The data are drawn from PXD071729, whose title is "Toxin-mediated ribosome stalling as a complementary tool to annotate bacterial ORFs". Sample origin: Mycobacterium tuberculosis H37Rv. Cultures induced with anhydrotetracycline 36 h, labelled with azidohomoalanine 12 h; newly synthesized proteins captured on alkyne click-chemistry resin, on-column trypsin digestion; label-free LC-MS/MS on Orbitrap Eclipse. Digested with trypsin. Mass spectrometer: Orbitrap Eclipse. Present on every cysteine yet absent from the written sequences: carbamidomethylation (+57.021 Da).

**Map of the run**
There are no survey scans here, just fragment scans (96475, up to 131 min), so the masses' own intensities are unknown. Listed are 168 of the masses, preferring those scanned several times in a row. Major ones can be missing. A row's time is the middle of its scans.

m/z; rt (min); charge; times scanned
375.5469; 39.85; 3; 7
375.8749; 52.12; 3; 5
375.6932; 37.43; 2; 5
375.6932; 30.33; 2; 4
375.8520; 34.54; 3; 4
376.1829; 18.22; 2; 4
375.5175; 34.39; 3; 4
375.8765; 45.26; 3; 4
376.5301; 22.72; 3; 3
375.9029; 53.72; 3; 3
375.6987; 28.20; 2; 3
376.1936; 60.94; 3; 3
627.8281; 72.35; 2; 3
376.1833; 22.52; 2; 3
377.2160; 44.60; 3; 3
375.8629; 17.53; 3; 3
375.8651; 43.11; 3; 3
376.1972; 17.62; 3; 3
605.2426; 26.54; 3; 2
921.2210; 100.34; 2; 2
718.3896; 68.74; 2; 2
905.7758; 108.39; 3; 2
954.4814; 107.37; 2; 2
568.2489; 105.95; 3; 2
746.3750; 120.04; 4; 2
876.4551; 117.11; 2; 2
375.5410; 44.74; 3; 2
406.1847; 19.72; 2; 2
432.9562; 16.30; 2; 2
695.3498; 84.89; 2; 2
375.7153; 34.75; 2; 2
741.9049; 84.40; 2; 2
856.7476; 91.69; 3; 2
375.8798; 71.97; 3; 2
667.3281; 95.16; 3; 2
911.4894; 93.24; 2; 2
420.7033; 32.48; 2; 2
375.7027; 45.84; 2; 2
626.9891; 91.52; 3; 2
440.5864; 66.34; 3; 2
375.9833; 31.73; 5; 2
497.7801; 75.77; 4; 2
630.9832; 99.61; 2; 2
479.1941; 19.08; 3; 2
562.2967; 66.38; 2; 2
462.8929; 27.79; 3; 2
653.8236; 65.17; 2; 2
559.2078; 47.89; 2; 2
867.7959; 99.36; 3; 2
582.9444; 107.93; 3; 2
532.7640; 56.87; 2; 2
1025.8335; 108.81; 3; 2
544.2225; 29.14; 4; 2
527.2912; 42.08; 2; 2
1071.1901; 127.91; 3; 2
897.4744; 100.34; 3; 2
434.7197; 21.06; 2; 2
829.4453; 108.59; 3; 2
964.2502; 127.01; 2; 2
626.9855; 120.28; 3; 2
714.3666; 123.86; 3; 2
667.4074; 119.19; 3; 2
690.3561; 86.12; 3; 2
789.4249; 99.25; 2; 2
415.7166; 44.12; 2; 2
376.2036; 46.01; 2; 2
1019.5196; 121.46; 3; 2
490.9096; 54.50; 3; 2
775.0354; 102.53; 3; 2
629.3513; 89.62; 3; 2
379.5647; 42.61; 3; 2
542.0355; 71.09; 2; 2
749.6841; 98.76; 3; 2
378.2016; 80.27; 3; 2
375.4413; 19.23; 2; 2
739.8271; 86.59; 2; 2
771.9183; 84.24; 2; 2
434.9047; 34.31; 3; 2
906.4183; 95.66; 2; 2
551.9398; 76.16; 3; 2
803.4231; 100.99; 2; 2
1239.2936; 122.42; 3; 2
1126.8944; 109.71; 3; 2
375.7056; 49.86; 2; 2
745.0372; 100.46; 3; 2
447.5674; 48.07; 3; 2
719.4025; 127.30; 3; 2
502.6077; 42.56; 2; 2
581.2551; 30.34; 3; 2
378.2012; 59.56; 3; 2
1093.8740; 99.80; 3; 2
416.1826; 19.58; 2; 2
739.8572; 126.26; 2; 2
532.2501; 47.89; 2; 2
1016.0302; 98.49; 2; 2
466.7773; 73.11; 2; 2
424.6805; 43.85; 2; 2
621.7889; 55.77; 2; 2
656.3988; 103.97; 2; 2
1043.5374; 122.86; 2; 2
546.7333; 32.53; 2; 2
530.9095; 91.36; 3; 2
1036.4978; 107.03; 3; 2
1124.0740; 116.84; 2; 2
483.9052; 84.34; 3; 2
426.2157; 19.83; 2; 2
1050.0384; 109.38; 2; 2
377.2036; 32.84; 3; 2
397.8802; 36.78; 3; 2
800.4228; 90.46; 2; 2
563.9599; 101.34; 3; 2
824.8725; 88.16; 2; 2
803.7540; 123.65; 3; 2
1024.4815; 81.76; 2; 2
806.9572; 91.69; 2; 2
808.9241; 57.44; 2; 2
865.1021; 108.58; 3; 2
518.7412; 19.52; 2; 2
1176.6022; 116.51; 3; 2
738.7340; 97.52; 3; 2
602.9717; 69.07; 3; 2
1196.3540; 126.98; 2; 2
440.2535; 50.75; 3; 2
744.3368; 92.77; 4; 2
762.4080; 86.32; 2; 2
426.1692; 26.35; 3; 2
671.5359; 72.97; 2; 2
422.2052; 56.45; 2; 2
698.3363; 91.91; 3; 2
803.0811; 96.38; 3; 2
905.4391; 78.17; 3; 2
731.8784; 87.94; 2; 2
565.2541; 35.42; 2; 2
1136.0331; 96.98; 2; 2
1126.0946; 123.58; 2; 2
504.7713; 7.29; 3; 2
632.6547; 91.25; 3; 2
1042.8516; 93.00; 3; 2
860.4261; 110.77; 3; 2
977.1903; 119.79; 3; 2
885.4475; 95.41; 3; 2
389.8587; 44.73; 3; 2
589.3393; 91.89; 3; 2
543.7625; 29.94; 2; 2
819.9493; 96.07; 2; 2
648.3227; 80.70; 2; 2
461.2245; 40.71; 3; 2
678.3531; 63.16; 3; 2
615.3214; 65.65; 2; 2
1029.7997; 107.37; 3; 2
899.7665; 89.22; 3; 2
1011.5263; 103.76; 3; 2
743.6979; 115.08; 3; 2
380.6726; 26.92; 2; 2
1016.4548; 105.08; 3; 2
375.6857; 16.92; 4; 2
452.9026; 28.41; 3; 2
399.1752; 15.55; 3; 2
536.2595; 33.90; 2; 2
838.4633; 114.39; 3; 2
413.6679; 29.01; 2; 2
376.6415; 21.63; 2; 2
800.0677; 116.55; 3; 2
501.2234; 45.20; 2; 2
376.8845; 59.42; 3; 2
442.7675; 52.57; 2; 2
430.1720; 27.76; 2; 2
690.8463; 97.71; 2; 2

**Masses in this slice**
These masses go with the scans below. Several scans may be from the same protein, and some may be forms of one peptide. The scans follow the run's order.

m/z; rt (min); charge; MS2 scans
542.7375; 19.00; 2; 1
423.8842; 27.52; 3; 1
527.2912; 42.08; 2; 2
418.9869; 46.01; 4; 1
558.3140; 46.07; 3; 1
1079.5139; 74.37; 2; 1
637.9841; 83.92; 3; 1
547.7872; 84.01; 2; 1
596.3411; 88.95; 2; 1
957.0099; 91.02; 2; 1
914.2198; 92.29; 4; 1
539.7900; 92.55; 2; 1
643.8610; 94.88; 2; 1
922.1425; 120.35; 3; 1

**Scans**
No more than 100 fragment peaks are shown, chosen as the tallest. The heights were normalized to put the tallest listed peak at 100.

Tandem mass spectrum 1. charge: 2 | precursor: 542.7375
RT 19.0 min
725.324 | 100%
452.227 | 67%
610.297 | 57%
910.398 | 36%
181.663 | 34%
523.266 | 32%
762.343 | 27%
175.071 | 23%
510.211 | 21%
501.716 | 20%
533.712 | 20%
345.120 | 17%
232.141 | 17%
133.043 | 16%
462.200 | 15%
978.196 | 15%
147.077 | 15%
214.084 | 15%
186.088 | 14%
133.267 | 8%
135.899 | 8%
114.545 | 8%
Identified fragments: 147.077 -> a2 | 175.071 -> b2 | 186.088 -> internal-GQ | 214.084 -> b3-H2O | 232.141 -> y2 | 452.227 -> y4 | 523.266 -> y5 | 610.297 -> y6 | 725.324 -> y7 | 910.398 -> y9
Proposed peptide: SSGQDSAGYGR (confidence 0.99)
Protein: FAD-binding oxidoreductase (A4S10_02372, A0A045JN46)

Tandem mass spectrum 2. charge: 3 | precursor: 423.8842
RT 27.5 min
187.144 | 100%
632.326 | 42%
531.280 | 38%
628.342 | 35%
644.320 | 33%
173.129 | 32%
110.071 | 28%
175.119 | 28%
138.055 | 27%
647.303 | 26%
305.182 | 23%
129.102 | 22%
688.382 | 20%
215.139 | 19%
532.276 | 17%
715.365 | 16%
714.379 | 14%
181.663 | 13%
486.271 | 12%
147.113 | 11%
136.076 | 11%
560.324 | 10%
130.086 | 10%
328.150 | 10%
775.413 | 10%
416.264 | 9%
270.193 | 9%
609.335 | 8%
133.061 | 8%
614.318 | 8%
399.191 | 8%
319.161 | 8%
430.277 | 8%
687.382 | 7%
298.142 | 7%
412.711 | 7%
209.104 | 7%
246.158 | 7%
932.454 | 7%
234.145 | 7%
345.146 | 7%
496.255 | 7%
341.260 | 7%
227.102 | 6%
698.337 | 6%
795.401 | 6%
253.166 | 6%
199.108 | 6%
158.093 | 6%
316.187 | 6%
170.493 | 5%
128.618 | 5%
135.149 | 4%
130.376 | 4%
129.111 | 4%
Identified fragments: 110.071 -> imm. H | 129.102 -> y1-H2O | 130.086 -> y1-NH3 | 147.113 -> y1 | 253.166 -> b2-NH3 | 270.193 -> b2 | 319.161 -> y3 | 644.320 -> b5
Proposed peptide: RIVCDAHVGDK (confidence 0.85)
Protein: Phosphatidylserine decarboxylase proenzyme (psd, P9WHQ5)
Probably co-isolated: TLTPEASK, 2+, precursor 423.73. Ions: 215.139 -> b2 | 234.145 -> y2 | 305.182 -> y3 | 316.187 -> b3 | 531.280 -> y5 | 632.326 -> y6

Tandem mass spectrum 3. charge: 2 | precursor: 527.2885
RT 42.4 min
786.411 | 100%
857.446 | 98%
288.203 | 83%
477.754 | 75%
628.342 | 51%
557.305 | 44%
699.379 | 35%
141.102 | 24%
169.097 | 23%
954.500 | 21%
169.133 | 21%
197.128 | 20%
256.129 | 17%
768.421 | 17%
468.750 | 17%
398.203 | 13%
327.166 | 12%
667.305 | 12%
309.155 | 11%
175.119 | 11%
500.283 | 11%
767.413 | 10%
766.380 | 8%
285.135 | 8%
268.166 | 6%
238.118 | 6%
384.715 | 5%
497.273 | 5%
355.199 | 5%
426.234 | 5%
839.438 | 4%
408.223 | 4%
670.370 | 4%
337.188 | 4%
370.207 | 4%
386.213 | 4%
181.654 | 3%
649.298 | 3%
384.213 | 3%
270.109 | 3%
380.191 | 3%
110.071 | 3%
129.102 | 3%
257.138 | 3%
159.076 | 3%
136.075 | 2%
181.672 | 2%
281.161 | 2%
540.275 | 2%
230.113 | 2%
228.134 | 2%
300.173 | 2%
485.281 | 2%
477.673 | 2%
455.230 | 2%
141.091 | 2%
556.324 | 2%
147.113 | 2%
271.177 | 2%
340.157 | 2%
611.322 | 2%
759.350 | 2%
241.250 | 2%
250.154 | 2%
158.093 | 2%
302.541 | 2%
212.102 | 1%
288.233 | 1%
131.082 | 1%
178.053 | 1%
Identified fragments: 131.082 -> internal-AS-CO | 141.102 -> internal-PA-CO | 158.093 -> y1-NH3 | 159.076 -> internal-AS | 169.097 -> internal-PA | 169.133 -> a2 | 175.119 -> y1 | 197.128 -> b2 | 212.102 -> internal-ASA-H2O | 230.113 -> internal-ASA | 238.118 -> internal-PAS-H2O | 250.154 -> b3-H2O | 256.129 -> internal-PAS | 268.166 -> b3 | 270.109 -> internal-GPD | 271.177 -> y2-NH3 | 288.203 -> y2 | 327.166 -> internal-PASA | 337.188 -> b4-H2O | 355.199 -> b4 | 398.203 -> internal-PASAA | 408.223 -> b5-H2O | 426.234 -> b5 | 468.750 -> y10-H2O^2+ | 477.754 -> y10^2+ | 497.273 -> b6 | 500.283 -> y4 | 540.275 -> y5-NH3 | 557.305 -> y5 | 628.342 -> y6 | 699.379 -> y7 | 766.380 -> b9 | 786.411 -> y8 | 839.438 -> y9-H2O | 857.446 -> y9 | 954.500 -> y10
Proposed peptide: VPASAAGPDLR (confidence 0.99)
Protein: FAD-binding oxidoreductase (A4S10_02372, A0A045JN46)

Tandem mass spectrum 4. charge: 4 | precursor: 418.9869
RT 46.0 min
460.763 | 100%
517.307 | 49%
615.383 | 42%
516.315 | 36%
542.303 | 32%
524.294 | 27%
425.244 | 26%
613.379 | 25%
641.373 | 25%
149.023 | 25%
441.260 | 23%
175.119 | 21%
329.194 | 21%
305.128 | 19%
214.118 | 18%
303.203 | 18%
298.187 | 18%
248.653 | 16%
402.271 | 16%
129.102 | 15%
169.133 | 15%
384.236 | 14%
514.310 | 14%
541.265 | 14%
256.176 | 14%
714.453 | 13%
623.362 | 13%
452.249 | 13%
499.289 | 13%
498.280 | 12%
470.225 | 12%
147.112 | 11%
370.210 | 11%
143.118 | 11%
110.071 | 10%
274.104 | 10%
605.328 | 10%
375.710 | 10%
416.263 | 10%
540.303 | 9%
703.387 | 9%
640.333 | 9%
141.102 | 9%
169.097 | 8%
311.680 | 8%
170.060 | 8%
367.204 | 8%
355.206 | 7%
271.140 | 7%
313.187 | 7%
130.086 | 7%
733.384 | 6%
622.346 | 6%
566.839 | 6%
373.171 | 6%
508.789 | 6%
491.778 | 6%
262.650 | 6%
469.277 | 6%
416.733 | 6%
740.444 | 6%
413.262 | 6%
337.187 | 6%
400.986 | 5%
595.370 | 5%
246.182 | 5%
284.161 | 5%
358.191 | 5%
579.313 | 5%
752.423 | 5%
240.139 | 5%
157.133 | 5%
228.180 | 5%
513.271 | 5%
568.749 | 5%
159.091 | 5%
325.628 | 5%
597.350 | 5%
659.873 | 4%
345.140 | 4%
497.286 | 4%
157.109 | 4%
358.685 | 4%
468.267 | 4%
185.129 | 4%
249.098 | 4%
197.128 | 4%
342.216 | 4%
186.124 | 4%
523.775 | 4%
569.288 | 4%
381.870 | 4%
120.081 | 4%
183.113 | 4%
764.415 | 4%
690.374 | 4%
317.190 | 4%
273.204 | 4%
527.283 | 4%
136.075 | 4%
Identified fragments: 110.071 -> imm. H | 141.102 -> a2 | 157.109 -> y1-H2O | 169.097 -> b2 | 175.119 -> y1 | 274.104 -> internal-SGE | 284.161 -> internal-PVS | 311.680 -> y5^2+ | 329.194 -> y3 | 337.187 -> b4-H2O | 373.171 -> internal-VSGE | 375.710 -> y6^2+ | 416.733 -> y7-NH3^2+ | 425.244 -> y7^2+ | 452.249 -> y8-NH3^2+ | 460.763 -> y8^2+ | 468.267 -> y4-NH3 | 470.225 -> internal-PVSGE | 508.789 -> y9-NH3^2+ | 513.271 -> a6 | 517.307 -> y9^2+ | 541.265 -> b6 | 566.839 -> y10^2+ | 605.328 -> y5-NH3 | 640.333 -> b7 | 659.873 -> y12^2+ | 703.387 -> y13^2+ | 733.384 -> y6-NH3
Proposed peptide: APVSGEVIAVQHRPGR (confidence 0.99)
Protein: Phosphatidylserine decarboxylase proenzyme (psd, P9WHQ5)
Probably co-isolated: RVQGTVVNVGVK, 3+, precursor 419.25. Ions: 147.112 -> y1 | 246.182 -> y2 | 256.176 -> b2 | 303.203 -> y3 | 384.236 -> b3 | 402.271 -> y4 | 441.260 -> b4 | 516.315 -> y5 | 542.303 -> b5 | 615.383 -> y6 | 641.373 -> b6 | 714.453 -> y7 | 740.444 -> b7

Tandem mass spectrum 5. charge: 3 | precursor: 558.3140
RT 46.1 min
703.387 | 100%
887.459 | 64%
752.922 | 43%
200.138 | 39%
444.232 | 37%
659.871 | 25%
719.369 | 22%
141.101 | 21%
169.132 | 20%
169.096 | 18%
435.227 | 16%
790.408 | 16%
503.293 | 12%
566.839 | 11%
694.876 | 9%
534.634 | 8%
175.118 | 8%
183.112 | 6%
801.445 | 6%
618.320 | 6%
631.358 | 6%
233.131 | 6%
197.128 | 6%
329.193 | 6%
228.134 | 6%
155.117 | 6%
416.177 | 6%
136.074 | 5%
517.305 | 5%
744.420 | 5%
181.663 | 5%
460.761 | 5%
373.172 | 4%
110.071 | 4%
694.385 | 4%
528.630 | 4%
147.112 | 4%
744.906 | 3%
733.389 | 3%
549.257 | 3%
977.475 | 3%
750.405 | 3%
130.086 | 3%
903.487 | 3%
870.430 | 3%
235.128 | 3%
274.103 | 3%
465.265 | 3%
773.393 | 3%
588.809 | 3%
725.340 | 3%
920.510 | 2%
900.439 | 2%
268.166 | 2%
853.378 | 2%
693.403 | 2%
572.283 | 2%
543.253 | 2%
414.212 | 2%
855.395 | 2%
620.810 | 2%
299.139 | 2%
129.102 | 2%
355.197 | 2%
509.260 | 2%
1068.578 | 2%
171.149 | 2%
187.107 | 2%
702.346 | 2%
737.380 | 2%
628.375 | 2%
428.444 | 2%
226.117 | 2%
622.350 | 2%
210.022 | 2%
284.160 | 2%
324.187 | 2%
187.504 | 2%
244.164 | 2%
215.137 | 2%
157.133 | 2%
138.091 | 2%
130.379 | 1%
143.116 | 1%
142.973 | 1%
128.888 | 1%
The same neutral mass as scan 4, in a different charge state and at about the same time. Recurring here: that scan's b2, y1, y3, y8^2+, y9^2+, y10^2+, y12^2+ and y13^2+.
Identified fragments: 110.071 -> imm. H | 141.101 -> a2 | 169.096 -> b2 | 169.132 -> internal-PV-CO | 175.118 -> y1 | 187.107 -> internal-VS | 197.128 -> internal-PV | 200.138 -> internal-VQ-CO | 228.134 -> internal-VQ | 268.166 -> b3 | 274.103 -> internal-SGE | 284.160 -> internal-PVS | 329.193 -> y3 | 355.197 -> b4 | 373.172 -> internal-VSGE | 460.761 -> y8^2+ | 517.305 -> y9^2+ | 534.634 -> y15^3+ | 566.839 -> y10^2+ | 622.350 -> y5 | 631.358 -> y11^2+ | 659.871 -> y12^2+ | 694.385 -> y13-H2O^2+ | 694.876 -> y13-NH3^2+ | 703.387 -> y13^2+ | 733.389 -> y6-NH3 | 750.405 -> y6 | 752.922 -> y14^2+ | 801.445 -> y15^2+ | 903.487 -> y8-NH3 | 920.510 -> y8
Proposed peptide: APVSGEVIAVQHRPGR (confidence 0.99)
Protein: Phosphatidylserine decarboxylase proenzyme (psd, P9WHQ5)

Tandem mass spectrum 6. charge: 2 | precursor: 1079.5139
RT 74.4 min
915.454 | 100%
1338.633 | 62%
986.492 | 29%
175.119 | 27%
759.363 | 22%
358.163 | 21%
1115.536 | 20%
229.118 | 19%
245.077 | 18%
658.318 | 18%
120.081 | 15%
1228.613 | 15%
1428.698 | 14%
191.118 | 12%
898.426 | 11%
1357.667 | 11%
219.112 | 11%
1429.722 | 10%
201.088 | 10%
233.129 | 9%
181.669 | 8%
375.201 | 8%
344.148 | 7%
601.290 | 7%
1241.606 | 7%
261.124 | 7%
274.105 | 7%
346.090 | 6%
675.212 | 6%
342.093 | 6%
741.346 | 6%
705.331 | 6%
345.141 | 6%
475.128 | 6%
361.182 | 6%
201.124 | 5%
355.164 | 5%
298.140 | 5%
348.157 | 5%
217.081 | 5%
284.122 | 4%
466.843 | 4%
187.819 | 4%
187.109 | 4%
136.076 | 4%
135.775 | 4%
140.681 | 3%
Identified fragments: 175.119 -> y1 | 187.109 -> internal-VS | 201.088 -> internal-EA | 201.124 -> a2 | 217.081 -> internal-DE-CO | 229.118 -> b2 | 245.077 -> internal-DE | 274.105 -> internal-SGE | 298.140 -> internal-PEA | 344.148 -> internal-DEV | 345.141 -> internal-SGEA | 355.164 -> internal-GPEA | 358.163 -> b3 | 375.201 -> y3 | 601.290 -> b6 | 658.318 -> y6 | 741.346 -> y7-H2O | 759.363 -> y7 | 898.426 -> y9-NH3 | 915.454 -> y9 | 986.492 -> y10 | 1115.536 -> y11 | 1228.613 -> y12 | 1357.667 -> y13 | 1428.698 -> y14
Proposed peptide: IDEVSGEAELEAGVTGPEAER (confidence 0.99)
Protein: FAD-binding oxidoreductase (A4S10_02372, A0A045JN46)

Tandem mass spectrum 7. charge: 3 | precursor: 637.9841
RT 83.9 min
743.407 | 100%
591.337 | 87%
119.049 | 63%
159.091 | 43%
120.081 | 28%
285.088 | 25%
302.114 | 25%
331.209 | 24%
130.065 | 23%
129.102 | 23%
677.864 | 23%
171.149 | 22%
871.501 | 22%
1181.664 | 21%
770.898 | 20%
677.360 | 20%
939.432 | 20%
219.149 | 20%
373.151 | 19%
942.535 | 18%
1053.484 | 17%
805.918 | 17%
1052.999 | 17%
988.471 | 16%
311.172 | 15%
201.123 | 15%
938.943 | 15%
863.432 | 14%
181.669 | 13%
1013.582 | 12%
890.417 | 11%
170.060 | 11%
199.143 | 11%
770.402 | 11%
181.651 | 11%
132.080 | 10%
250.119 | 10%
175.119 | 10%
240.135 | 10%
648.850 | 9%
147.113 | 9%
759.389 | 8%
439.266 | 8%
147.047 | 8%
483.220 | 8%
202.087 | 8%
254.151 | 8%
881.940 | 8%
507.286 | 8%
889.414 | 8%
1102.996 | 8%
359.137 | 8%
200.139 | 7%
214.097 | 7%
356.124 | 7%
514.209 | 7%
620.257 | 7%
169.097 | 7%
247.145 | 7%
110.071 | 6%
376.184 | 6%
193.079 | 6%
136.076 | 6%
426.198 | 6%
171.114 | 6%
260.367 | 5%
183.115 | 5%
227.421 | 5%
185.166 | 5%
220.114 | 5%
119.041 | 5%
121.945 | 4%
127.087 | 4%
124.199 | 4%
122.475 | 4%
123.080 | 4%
Identified fragments: 159.091 -> imm. W | 169.097 -> internal-PA | 175.119 -> y1 | 183.115 -> internal-LS-H2O | 200.139 -> internal-AK | 201.123 -> internal-LS | 240.135 -> internal-PAA | 302.114 -> b2 | 311.172 -> internal-PAAA | 331.209 -> y3 | 359.137 -> internal-WGD | 373.151 -> b3 | 439.266 -> internal-PAAAK | 507.286 -> y10^2+ | 591.337 -> y12^2+ | 648.850 -> y13^2+ | 677.360 -> y14^2+ | 677.864 -> y14^2+ isotope | 743.407 -> y7 | 770.402 -> y15^2+ | 805.918 -> y16^2+ | 863.432 -> y17^2+ | 871.501 -> y8 | 942.535 -> y9 | 1013.582 -> y10 | 1181.664 -> y12
Proposed peptide: WDAWGDPAAAKPLSDGVR (confidence 0.99)
Protein: FAD-binding oxidoreductase (A4S10_02372, A0A045JN46)

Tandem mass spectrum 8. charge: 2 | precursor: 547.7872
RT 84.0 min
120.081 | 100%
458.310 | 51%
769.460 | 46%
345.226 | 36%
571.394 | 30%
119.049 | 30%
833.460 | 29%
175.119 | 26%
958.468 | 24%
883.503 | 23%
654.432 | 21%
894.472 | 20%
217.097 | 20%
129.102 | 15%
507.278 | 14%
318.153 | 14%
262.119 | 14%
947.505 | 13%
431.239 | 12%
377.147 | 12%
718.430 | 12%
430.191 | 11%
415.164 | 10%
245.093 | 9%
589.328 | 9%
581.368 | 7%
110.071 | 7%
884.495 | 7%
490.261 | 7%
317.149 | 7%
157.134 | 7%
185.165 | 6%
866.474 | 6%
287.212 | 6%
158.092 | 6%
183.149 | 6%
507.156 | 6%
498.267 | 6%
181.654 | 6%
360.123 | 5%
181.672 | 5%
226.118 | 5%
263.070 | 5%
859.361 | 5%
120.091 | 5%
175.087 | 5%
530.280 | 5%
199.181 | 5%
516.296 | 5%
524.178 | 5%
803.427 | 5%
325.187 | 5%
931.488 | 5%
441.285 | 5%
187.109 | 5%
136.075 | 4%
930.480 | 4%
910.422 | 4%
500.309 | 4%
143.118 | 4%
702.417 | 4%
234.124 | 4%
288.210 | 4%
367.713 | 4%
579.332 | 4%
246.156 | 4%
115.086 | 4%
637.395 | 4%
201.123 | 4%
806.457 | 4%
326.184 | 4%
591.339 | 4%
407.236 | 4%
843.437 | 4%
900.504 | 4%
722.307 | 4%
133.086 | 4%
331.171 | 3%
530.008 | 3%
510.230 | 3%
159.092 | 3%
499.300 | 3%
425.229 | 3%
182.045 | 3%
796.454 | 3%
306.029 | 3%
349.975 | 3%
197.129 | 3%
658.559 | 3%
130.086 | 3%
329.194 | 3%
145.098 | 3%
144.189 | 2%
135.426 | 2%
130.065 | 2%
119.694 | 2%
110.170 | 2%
Identified fragments: 120.081 -> imm. F | 158.092 -> y1-NH3 | 175.119 -> y1 | 234.124 -> a2 | 245.093 -> b2-NH3 | 262.119 -> b2 | 263.070 -> internal-DM(ox) | 345.226 -> y3 | 360.123 -> b3-NH3 | 377.147 -> b3 | 441.285 -> y4-NH3 | 458.310 -> y4 | 507.156 -> b4-NH3 | 524.178 -> b4 | 571.394 -> y5 | 654.432 -> y6-CH4SO | 718.430 -> y6 | 769.460 -> y7-CH4SO | 833.460 -> y7 | 883.503 -> y8-CH4SO | 930.480 -> y8-NH3 | 931.488 -> y8-NH3 isotope | 947.505 -> y8
Proposed peptide: FNDM(ox)ILGLR (confidence 0.99)
Protein: FAD-binding oxidoreductase (A4S10_02372, A0A045JN46)

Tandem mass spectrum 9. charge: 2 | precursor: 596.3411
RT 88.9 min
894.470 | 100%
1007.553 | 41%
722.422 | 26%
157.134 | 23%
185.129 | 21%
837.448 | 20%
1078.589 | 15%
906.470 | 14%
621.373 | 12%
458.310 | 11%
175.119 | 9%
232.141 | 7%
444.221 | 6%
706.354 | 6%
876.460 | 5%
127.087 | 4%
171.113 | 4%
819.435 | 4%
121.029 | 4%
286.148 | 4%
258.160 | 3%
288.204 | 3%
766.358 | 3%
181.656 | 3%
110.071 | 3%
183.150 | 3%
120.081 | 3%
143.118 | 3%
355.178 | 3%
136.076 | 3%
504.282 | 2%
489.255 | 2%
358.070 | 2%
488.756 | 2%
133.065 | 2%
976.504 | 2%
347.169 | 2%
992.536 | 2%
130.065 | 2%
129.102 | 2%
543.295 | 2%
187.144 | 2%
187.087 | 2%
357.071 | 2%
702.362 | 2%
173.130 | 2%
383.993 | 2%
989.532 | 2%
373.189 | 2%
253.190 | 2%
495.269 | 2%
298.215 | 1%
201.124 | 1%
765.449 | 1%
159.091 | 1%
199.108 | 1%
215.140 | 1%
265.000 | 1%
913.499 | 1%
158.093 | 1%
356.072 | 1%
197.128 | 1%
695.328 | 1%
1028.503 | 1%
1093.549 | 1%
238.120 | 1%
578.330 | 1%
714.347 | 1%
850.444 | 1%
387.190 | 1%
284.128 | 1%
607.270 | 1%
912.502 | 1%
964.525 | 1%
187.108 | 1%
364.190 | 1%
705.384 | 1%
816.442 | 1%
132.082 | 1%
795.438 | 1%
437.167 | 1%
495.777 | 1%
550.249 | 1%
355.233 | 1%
Identified fragments: 136.076 -> imm. Y | 143.118 -> internal-IG-CO | 157.134 -> a2 | 158.093 -> y1-NH3 | 171.113 -> internal-IG | 175.119 -> y1 | 185.129 -> b2 | 288.204 -> y2 | 298.215 -> b3 | 355.233 -> b4 | 387.190 -> internal-IGDT | 437.167 -> internal-GDTY | 458.310 -> y4 | 504.282 -> y9^2+ | 621.373 -> y5 | 722.422 -> y6 | 819.435 -> y7-H2O | 837.448 -> y7 | 876.460 -> y8-H2O | 894.470 -> y8 | 1007.553 -> y9 | 1078.589 -> y10
Proposed peptide: LAIGDTYGLIR (confidence 0.99)
Protein: Phosphatidylserine decarboxylase proenzyme (psd, P9WHQ5)

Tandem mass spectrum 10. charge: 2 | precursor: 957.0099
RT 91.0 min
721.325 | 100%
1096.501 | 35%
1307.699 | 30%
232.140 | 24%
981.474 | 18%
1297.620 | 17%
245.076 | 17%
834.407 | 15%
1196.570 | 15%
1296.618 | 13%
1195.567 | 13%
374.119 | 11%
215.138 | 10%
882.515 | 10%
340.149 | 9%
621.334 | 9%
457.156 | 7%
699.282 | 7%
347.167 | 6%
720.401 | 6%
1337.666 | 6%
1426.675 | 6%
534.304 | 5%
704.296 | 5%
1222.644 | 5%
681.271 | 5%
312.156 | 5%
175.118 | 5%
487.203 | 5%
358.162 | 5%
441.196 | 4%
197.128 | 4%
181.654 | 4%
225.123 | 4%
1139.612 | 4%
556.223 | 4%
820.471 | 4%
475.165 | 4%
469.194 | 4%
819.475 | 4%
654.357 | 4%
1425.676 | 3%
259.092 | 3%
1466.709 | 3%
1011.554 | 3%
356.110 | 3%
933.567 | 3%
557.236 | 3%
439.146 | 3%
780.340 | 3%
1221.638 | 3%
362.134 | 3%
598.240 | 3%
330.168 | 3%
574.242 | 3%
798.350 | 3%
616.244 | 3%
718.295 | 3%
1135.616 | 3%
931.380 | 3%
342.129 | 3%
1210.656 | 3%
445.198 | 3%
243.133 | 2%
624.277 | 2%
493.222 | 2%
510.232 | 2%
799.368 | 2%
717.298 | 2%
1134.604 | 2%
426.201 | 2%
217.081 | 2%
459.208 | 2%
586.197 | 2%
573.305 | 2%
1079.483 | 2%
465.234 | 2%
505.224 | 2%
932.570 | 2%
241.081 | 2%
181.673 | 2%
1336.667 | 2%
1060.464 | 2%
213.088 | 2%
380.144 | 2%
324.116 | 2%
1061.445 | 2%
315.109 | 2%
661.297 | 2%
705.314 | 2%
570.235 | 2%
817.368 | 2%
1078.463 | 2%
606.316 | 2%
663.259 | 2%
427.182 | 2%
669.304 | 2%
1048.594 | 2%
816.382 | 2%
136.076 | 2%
Identified fragments: 136.076 -> imm. Y | 175.118 -> y1 | 312.156 -> b3-H2O | 330.168 -> b3 | 465.234 -> a4 | 493.222 -> b4 | 573.305 -> y5 | 606.316 -> b5 | 654.357 -> y13^2+ | 882.515 -> y8 | 1011.554 -> y9 | 1139.612 -> y11 | 1210.656 -> y12 | 1307.699 -> y13
Proposed peptide: LDTYLPAGAEPIVNVGQR (confidence 0.85)
Protein: Phosphatidylserine decarboxylase proenzyme (psd, P9WHQ5)
Probably co-isolated: EIDEETVDFIPNYDGR, 2+, precursor 956.43. Ions: 232.140 -> y2 | 243.133 -> b2 | 347.167 -> y3 | 358.162 -> b3 | 487.203 -> b4 | 510.232 -> y4 | 616.244 -> b5 | 721.325 -> y6 | 834.407 -> y7 | 931.380 -> b8 | 981.474 -> y8 | 1096.501 -> y9 | 1195.567 -> y10 | 1296.618 -> y11

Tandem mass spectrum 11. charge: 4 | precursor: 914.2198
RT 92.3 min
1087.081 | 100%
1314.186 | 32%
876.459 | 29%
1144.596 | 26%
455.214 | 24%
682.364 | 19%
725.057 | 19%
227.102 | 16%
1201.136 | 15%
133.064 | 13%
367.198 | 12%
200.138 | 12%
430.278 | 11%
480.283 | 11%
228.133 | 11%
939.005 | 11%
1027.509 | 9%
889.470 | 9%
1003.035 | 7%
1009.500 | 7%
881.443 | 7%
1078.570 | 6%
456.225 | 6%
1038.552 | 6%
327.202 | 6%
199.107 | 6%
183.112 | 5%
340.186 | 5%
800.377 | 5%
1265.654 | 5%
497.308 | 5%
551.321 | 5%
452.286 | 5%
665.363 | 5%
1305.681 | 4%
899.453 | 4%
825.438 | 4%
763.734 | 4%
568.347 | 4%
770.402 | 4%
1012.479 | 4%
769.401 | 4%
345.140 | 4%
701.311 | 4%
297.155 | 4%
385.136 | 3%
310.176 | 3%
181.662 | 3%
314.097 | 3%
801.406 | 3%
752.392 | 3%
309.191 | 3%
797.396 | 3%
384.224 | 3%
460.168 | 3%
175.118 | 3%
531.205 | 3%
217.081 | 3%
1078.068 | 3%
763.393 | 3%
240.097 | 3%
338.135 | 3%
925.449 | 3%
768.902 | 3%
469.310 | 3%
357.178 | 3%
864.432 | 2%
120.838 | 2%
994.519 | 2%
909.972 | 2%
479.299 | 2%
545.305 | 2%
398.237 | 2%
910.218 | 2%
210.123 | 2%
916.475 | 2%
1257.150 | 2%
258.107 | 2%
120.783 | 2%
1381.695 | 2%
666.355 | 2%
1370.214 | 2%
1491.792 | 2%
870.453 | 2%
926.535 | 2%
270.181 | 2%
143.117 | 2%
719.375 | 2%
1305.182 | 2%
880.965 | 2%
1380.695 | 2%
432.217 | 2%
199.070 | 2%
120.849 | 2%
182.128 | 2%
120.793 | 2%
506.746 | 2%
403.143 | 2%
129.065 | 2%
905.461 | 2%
Identified fragments: 129.065 -> internal-GA | 175.118 -> y1 | 199.070 -> internal-SE-H2O | 199.107 -> internal-PE-CO | 200.138 -> a2 | 210.123 -> b2-H2O | 217.081 -> internal-SE | 227.102 -> internal-PE | 228.133 -> b2 | 240.097 -> internal-EQ-H2O | 258.107 -> internal-EQ | 270.181 -> internal-VGL | 297.155 -> internal-PAQ | 309.191 -> b3-H2O | 310.176 -> b3-NH3 | 327.202 -> b3 | 340.186 -> internal-PEL | 345.140 -> internal-SEQ | 357.178 -> internal-GLAD | 367.198 -> b4-NH3 | 384.224 -> b4 | 430.278 -> y4 | 455.214 -> internal-PELD | 460.168 -> internal-DSEQ | 479.299 -> b5-H2O | 480.283 -> b5-NH3 | 497.308 -> b5 | 506.746 -> y10^2+ | 545.305 -> y5 | 551.321 -> b6-NH3 | 568.347 -> b6 | 665.363 -> b7-H2O | 666.355 -> b7-NH3 | 682.364 -> y6 | 725.057 -> y21^3+ | 752.392 -> b8-H2O | 763.393 -> y22^3+ | 763.734 -> y22^3+ isotope | 768.902 -> y15^2+ | 769.401 -> y15^2+ isotope | 770.402 -> b8 | 797.396 -> y7 | 825.438 -> y16^2+ | 876.459 -> y25^3+ | 880.965 -> y17-NH3^2+ | 881.443 -> b9-H2O | 889.470 -> y17^2+ | 899.453 -> b9 | 909.972 -> p-NH3^4+ | 910.218 -> p-NH3^4+ isotope | 925.449 -> y9 | 939.005 -> y18^2+ | 994.519 -> y19-NH3^2+ | 1003.035 -> y19^2+ | 1009.500 -> b10-H2O | 1012.479 -> y10 | 1027.509 -> b10 | 1038.552 -> y20^2+ | 1078.068 -> y21-H2O^2+ | 1078.570 -> y21-NH3^2+ | 1087.081 -> y21^2+ | 1144.596 -> y22^2+ | 1201.136 -> y23^2+ | 1257.150 -> y24-NH3^2+ | 1265.654 -> y24^2+ | 1305.182 -> y25-H2O^2+ | 1305.681 -> y25-NH3^2+ | 1314.186 -> y25^2+ | 1380.695 -> y14 | 1381.695 -> y14 isotope
Proposed peptide: QVVGLADSEQPELDPAQVQLRPSALSGADHDALAR (confidence 0.99)
Protein: FAD-binding oxidoreductase (A4S10_02372, A0A045JN46)

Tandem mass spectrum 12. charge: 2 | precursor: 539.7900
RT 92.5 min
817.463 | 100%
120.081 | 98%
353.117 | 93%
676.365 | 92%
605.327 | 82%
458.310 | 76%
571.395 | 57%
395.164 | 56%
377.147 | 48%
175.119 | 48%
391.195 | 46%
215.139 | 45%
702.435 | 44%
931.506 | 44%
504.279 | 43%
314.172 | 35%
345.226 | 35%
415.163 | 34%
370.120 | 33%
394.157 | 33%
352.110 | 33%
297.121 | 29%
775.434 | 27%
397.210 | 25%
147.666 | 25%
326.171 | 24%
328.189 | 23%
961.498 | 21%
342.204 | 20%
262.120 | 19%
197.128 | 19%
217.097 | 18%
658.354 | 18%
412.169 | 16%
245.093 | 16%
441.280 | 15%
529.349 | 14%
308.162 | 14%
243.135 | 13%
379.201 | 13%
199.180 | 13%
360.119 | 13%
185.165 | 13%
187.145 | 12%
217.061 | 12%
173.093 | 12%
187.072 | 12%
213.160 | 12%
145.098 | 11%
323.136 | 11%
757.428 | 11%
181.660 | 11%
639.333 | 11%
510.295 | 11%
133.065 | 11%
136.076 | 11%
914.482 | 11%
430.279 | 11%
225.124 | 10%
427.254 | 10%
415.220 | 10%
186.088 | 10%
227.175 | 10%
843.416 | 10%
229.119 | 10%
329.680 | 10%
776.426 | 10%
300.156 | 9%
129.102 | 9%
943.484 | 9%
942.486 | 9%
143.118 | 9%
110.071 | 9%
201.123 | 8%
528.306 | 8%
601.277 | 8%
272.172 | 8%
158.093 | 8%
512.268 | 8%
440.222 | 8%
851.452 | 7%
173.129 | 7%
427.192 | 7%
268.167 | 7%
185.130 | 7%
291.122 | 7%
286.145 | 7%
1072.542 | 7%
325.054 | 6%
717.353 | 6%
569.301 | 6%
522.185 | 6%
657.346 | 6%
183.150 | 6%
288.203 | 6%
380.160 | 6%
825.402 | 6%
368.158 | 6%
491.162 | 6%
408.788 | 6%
Relative to scan 8, this peptide measures about 15.99 Da lighter. Recurring here: scan 8's b2, b3, y1, y3, y4 and y5. Moved by the same mass: that scan's y6 to 702.435, y7 to 817.463, y8 to 931.506.
Identified fragments: 120.081 -> imm. F | 158.093 -> y1-NH3 | 175.119 -> y1 | 245.093 -> b2-NH3 | 262.120 -> b2 | 288.203 -> y2 | 345.226 -> y3 | 360.119 -> b3-NH3 | 377.147 -> b3 | 441.280 -> y4-NH3 | 458.310 -> y4 | 491.162 -> b4-NH3 | 571.395 -> y5 | 702.435 -> y6 | 817.463 -> y7 | 914.482 -> y8-NH3 | 931.506 -> y8
Proposed peptide: FNDMILGLR (confidence 0.99)
Protein: FAD-binding oxidoreductase (A4S10_02372, A0A045JN46)
Probably co-isolated: EITALEGEVATLSER, 3+, precursor 539.95. Ions: 243.135 -> b2 | 391.195 -> y3 | 415.220 -> b4 | 504.279 -> y4 | 528.306 -> b5 | 605.327 -> y5 | 657.346 -> b6 | 676.365 -> y6 | 775.434 -> y7 | 843.416 -> b8 | 942.486 -> b9 | 961.498 -> y9

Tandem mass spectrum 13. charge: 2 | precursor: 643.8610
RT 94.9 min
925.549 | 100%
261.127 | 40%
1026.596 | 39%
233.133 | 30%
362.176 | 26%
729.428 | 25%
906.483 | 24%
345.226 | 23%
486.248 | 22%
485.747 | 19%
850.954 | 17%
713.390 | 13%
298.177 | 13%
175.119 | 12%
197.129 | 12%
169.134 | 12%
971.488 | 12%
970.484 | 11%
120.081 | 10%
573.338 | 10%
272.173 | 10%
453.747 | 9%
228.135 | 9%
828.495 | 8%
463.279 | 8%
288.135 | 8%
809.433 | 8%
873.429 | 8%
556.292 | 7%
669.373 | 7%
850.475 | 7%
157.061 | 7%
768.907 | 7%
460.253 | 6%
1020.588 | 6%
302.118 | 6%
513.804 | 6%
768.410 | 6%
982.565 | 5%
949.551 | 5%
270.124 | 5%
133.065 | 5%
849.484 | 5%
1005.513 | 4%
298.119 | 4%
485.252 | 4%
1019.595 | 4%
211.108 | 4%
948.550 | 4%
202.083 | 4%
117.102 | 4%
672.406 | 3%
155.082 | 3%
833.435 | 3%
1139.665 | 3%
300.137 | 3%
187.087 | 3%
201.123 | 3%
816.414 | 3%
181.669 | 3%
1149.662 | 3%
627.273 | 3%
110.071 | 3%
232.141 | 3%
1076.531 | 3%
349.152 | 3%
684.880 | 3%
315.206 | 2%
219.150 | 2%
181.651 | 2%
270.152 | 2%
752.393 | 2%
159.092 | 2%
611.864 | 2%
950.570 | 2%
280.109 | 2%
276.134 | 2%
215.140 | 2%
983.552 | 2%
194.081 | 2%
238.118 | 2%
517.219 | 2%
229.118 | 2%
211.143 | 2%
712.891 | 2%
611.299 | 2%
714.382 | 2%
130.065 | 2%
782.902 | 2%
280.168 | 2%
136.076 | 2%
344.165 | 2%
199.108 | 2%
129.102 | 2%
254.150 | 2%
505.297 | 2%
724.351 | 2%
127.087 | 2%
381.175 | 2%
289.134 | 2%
Identified fragments: 175.119 -> y1 | 197.129 -> b2-CH4SO | 199.108 -> internal-TP | 201.123 -> internal-LD-CO | 215.140 -> internal-IT | 229.118 -> internal-LD | 232.141 -> y2 | 233.133 -> a2 | 254.150 -> internal-PVG | 261.127 -> b2 | 298.177 -> b3-CH4SO | 344.165 -> b3-H2O | 345.226 -> y3 | 362.176 -> b3 | 460.253 -> y4 | 463.279 -> y9^2+ | 513.804 -> y10^2+ | 573.338 -> y5 | 611.864 -> p-CH4SO^2+ | 672.406 -> y6 | 714.382 -> b7 | 729.428 -> y7 | 828.495 -> y8 | 925.549 -> y9 | 1026.596 -> y10
Proposed peptide: M(ox)ITPVGVLDLGR (confidence 0.99)
Protein: FAD-binding oxidoreductase (A4S10_02372, A0A045JN46)
Probably co-isolated: EWPGM(ox)LAFYR, 2+, precursor 643.31. Ions: 485.252 -> y3 | 556.292 -> y4 | 669.373 -> y5 | 816.414 -> y6 | 873.429 -> y7 | 970.484 -> y8

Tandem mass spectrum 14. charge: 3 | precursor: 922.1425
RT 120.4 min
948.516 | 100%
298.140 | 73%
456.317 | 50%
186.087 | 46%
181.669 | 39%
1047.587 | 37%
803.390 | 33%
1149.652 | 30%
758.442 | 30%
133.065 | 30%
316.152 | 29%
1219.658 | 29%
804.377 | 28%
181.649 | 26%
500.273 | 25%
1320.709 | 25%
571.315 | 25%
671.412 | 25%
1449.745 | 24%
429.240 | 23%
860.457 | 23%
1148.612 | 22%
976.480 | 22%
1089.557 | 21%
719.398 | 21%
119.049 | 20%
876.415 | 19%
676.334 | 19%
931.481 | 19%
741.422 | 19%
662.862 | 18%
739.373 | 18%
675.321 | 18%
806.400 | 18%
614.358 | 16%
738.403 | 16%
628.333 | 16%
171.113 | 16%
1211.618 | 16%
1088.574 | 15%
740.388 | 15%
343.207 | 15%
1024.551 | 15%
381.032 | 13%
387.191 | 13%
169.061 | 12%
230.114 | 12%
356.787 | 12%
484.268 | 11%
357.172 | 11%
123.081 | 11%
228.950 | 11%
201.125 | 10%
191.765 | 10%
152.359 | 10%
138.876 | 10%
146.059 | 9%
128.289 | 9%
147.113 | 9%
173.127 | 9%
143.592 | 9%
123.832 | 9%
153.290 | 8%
Identified fragments: 147.113 -> y1 | 173.127 -> internal-SL-CO | 201.125 -> internal-SL | 298.140 -> b3-H2O | 316.152 -> b3 | 429.240 -> b4 | 456.317 -> y4 | 500.273 -> b5 | 571.315 -> b6 | 628.333 -> b7 | 671.412 -> y6 | 741.422 -> y7-NH3 | 758.442 -> y7 | 931.481 -> y8-NH3 | 948.516 -> y8 | 1047.587 -> y9 | 1148.612 -> y10 | 1219.658 -> y11 | 1320.709 -> y12 | 1449.745 -> y13
Proposed peptide: DSLLAAGALCETLETATVW(kyn)SNTPVLK (confidence 0.90)
Protein: FAD-binding oxidoreductase (A4S10_02372, A0A045JN46)

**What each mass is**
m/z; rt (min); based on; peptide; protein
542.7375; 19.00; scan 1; SSGQDSAGYGR; FAD-binding oxidoreductase (A0A045JN46)
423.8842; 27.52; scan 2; RIVCDAHVGDK; psd
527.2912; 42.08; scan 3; VPASAAGPDLR; FAD-binding oxidoreductase (A0A045JN46)
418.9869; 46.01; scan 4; APVSGEVIAVQHRPGR; psd
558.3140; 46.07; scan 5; APVSGEVIAVQHRPGR; psd
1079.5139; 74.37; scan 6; IDEVSGEAELEAGVTGPEAER; FAD-binding oxidoreductase (A0A045JN46)
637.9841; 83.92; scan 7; WDAWGDPAAAKPLSDGVR; FAD-binding oxidoreductase (A0A045JN46)
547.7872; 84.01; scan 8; FNDM(ox)ILGLR; FAD-binding oxidoreductase (A0A045JN46)
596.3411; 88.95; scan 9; LAIGDTYGLIR; psd
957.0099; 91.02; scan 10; LDTYLPAGAEPIVNVGQR; psd
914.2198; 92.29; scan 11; QVVGLADSEQPELDPAQVQLRPSALSGADHDALAR; FAD-binding oxidoreductase (A0A045JN46)
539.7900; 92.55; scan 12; FNDMILGLR; FAD-binding oxidoreductase (A0A045JN46)
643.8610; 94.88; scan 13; M(ox)ITPVGVLDLGR; FAD-binding oxidoreductase (A0A045JN46)
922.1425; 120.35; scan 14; DSLLAAGALCETLETATVW(kyn)SNTPVLK; FAD-binding oxidoreductase (A0A045JN46)

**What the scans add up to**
- Scans 1, 3, 6, 7, 8, 11, 12, 13 and 14: 8 peptides of FAD-binding oxidoreductase (A4S10_02372, A0A045JN46). These scans cover residues 3-20, 25-59, 163-183, 212-254 and 390-415 of its 529 residues.
- Scans 2, 4, 5, 9 and 10: 4 peptides of Phosphatidylserine decarboxylase proenzyme (psd, P9WHQ5). These scans cover residues 121-136, 176-197 and 202-219 of its 231 residues.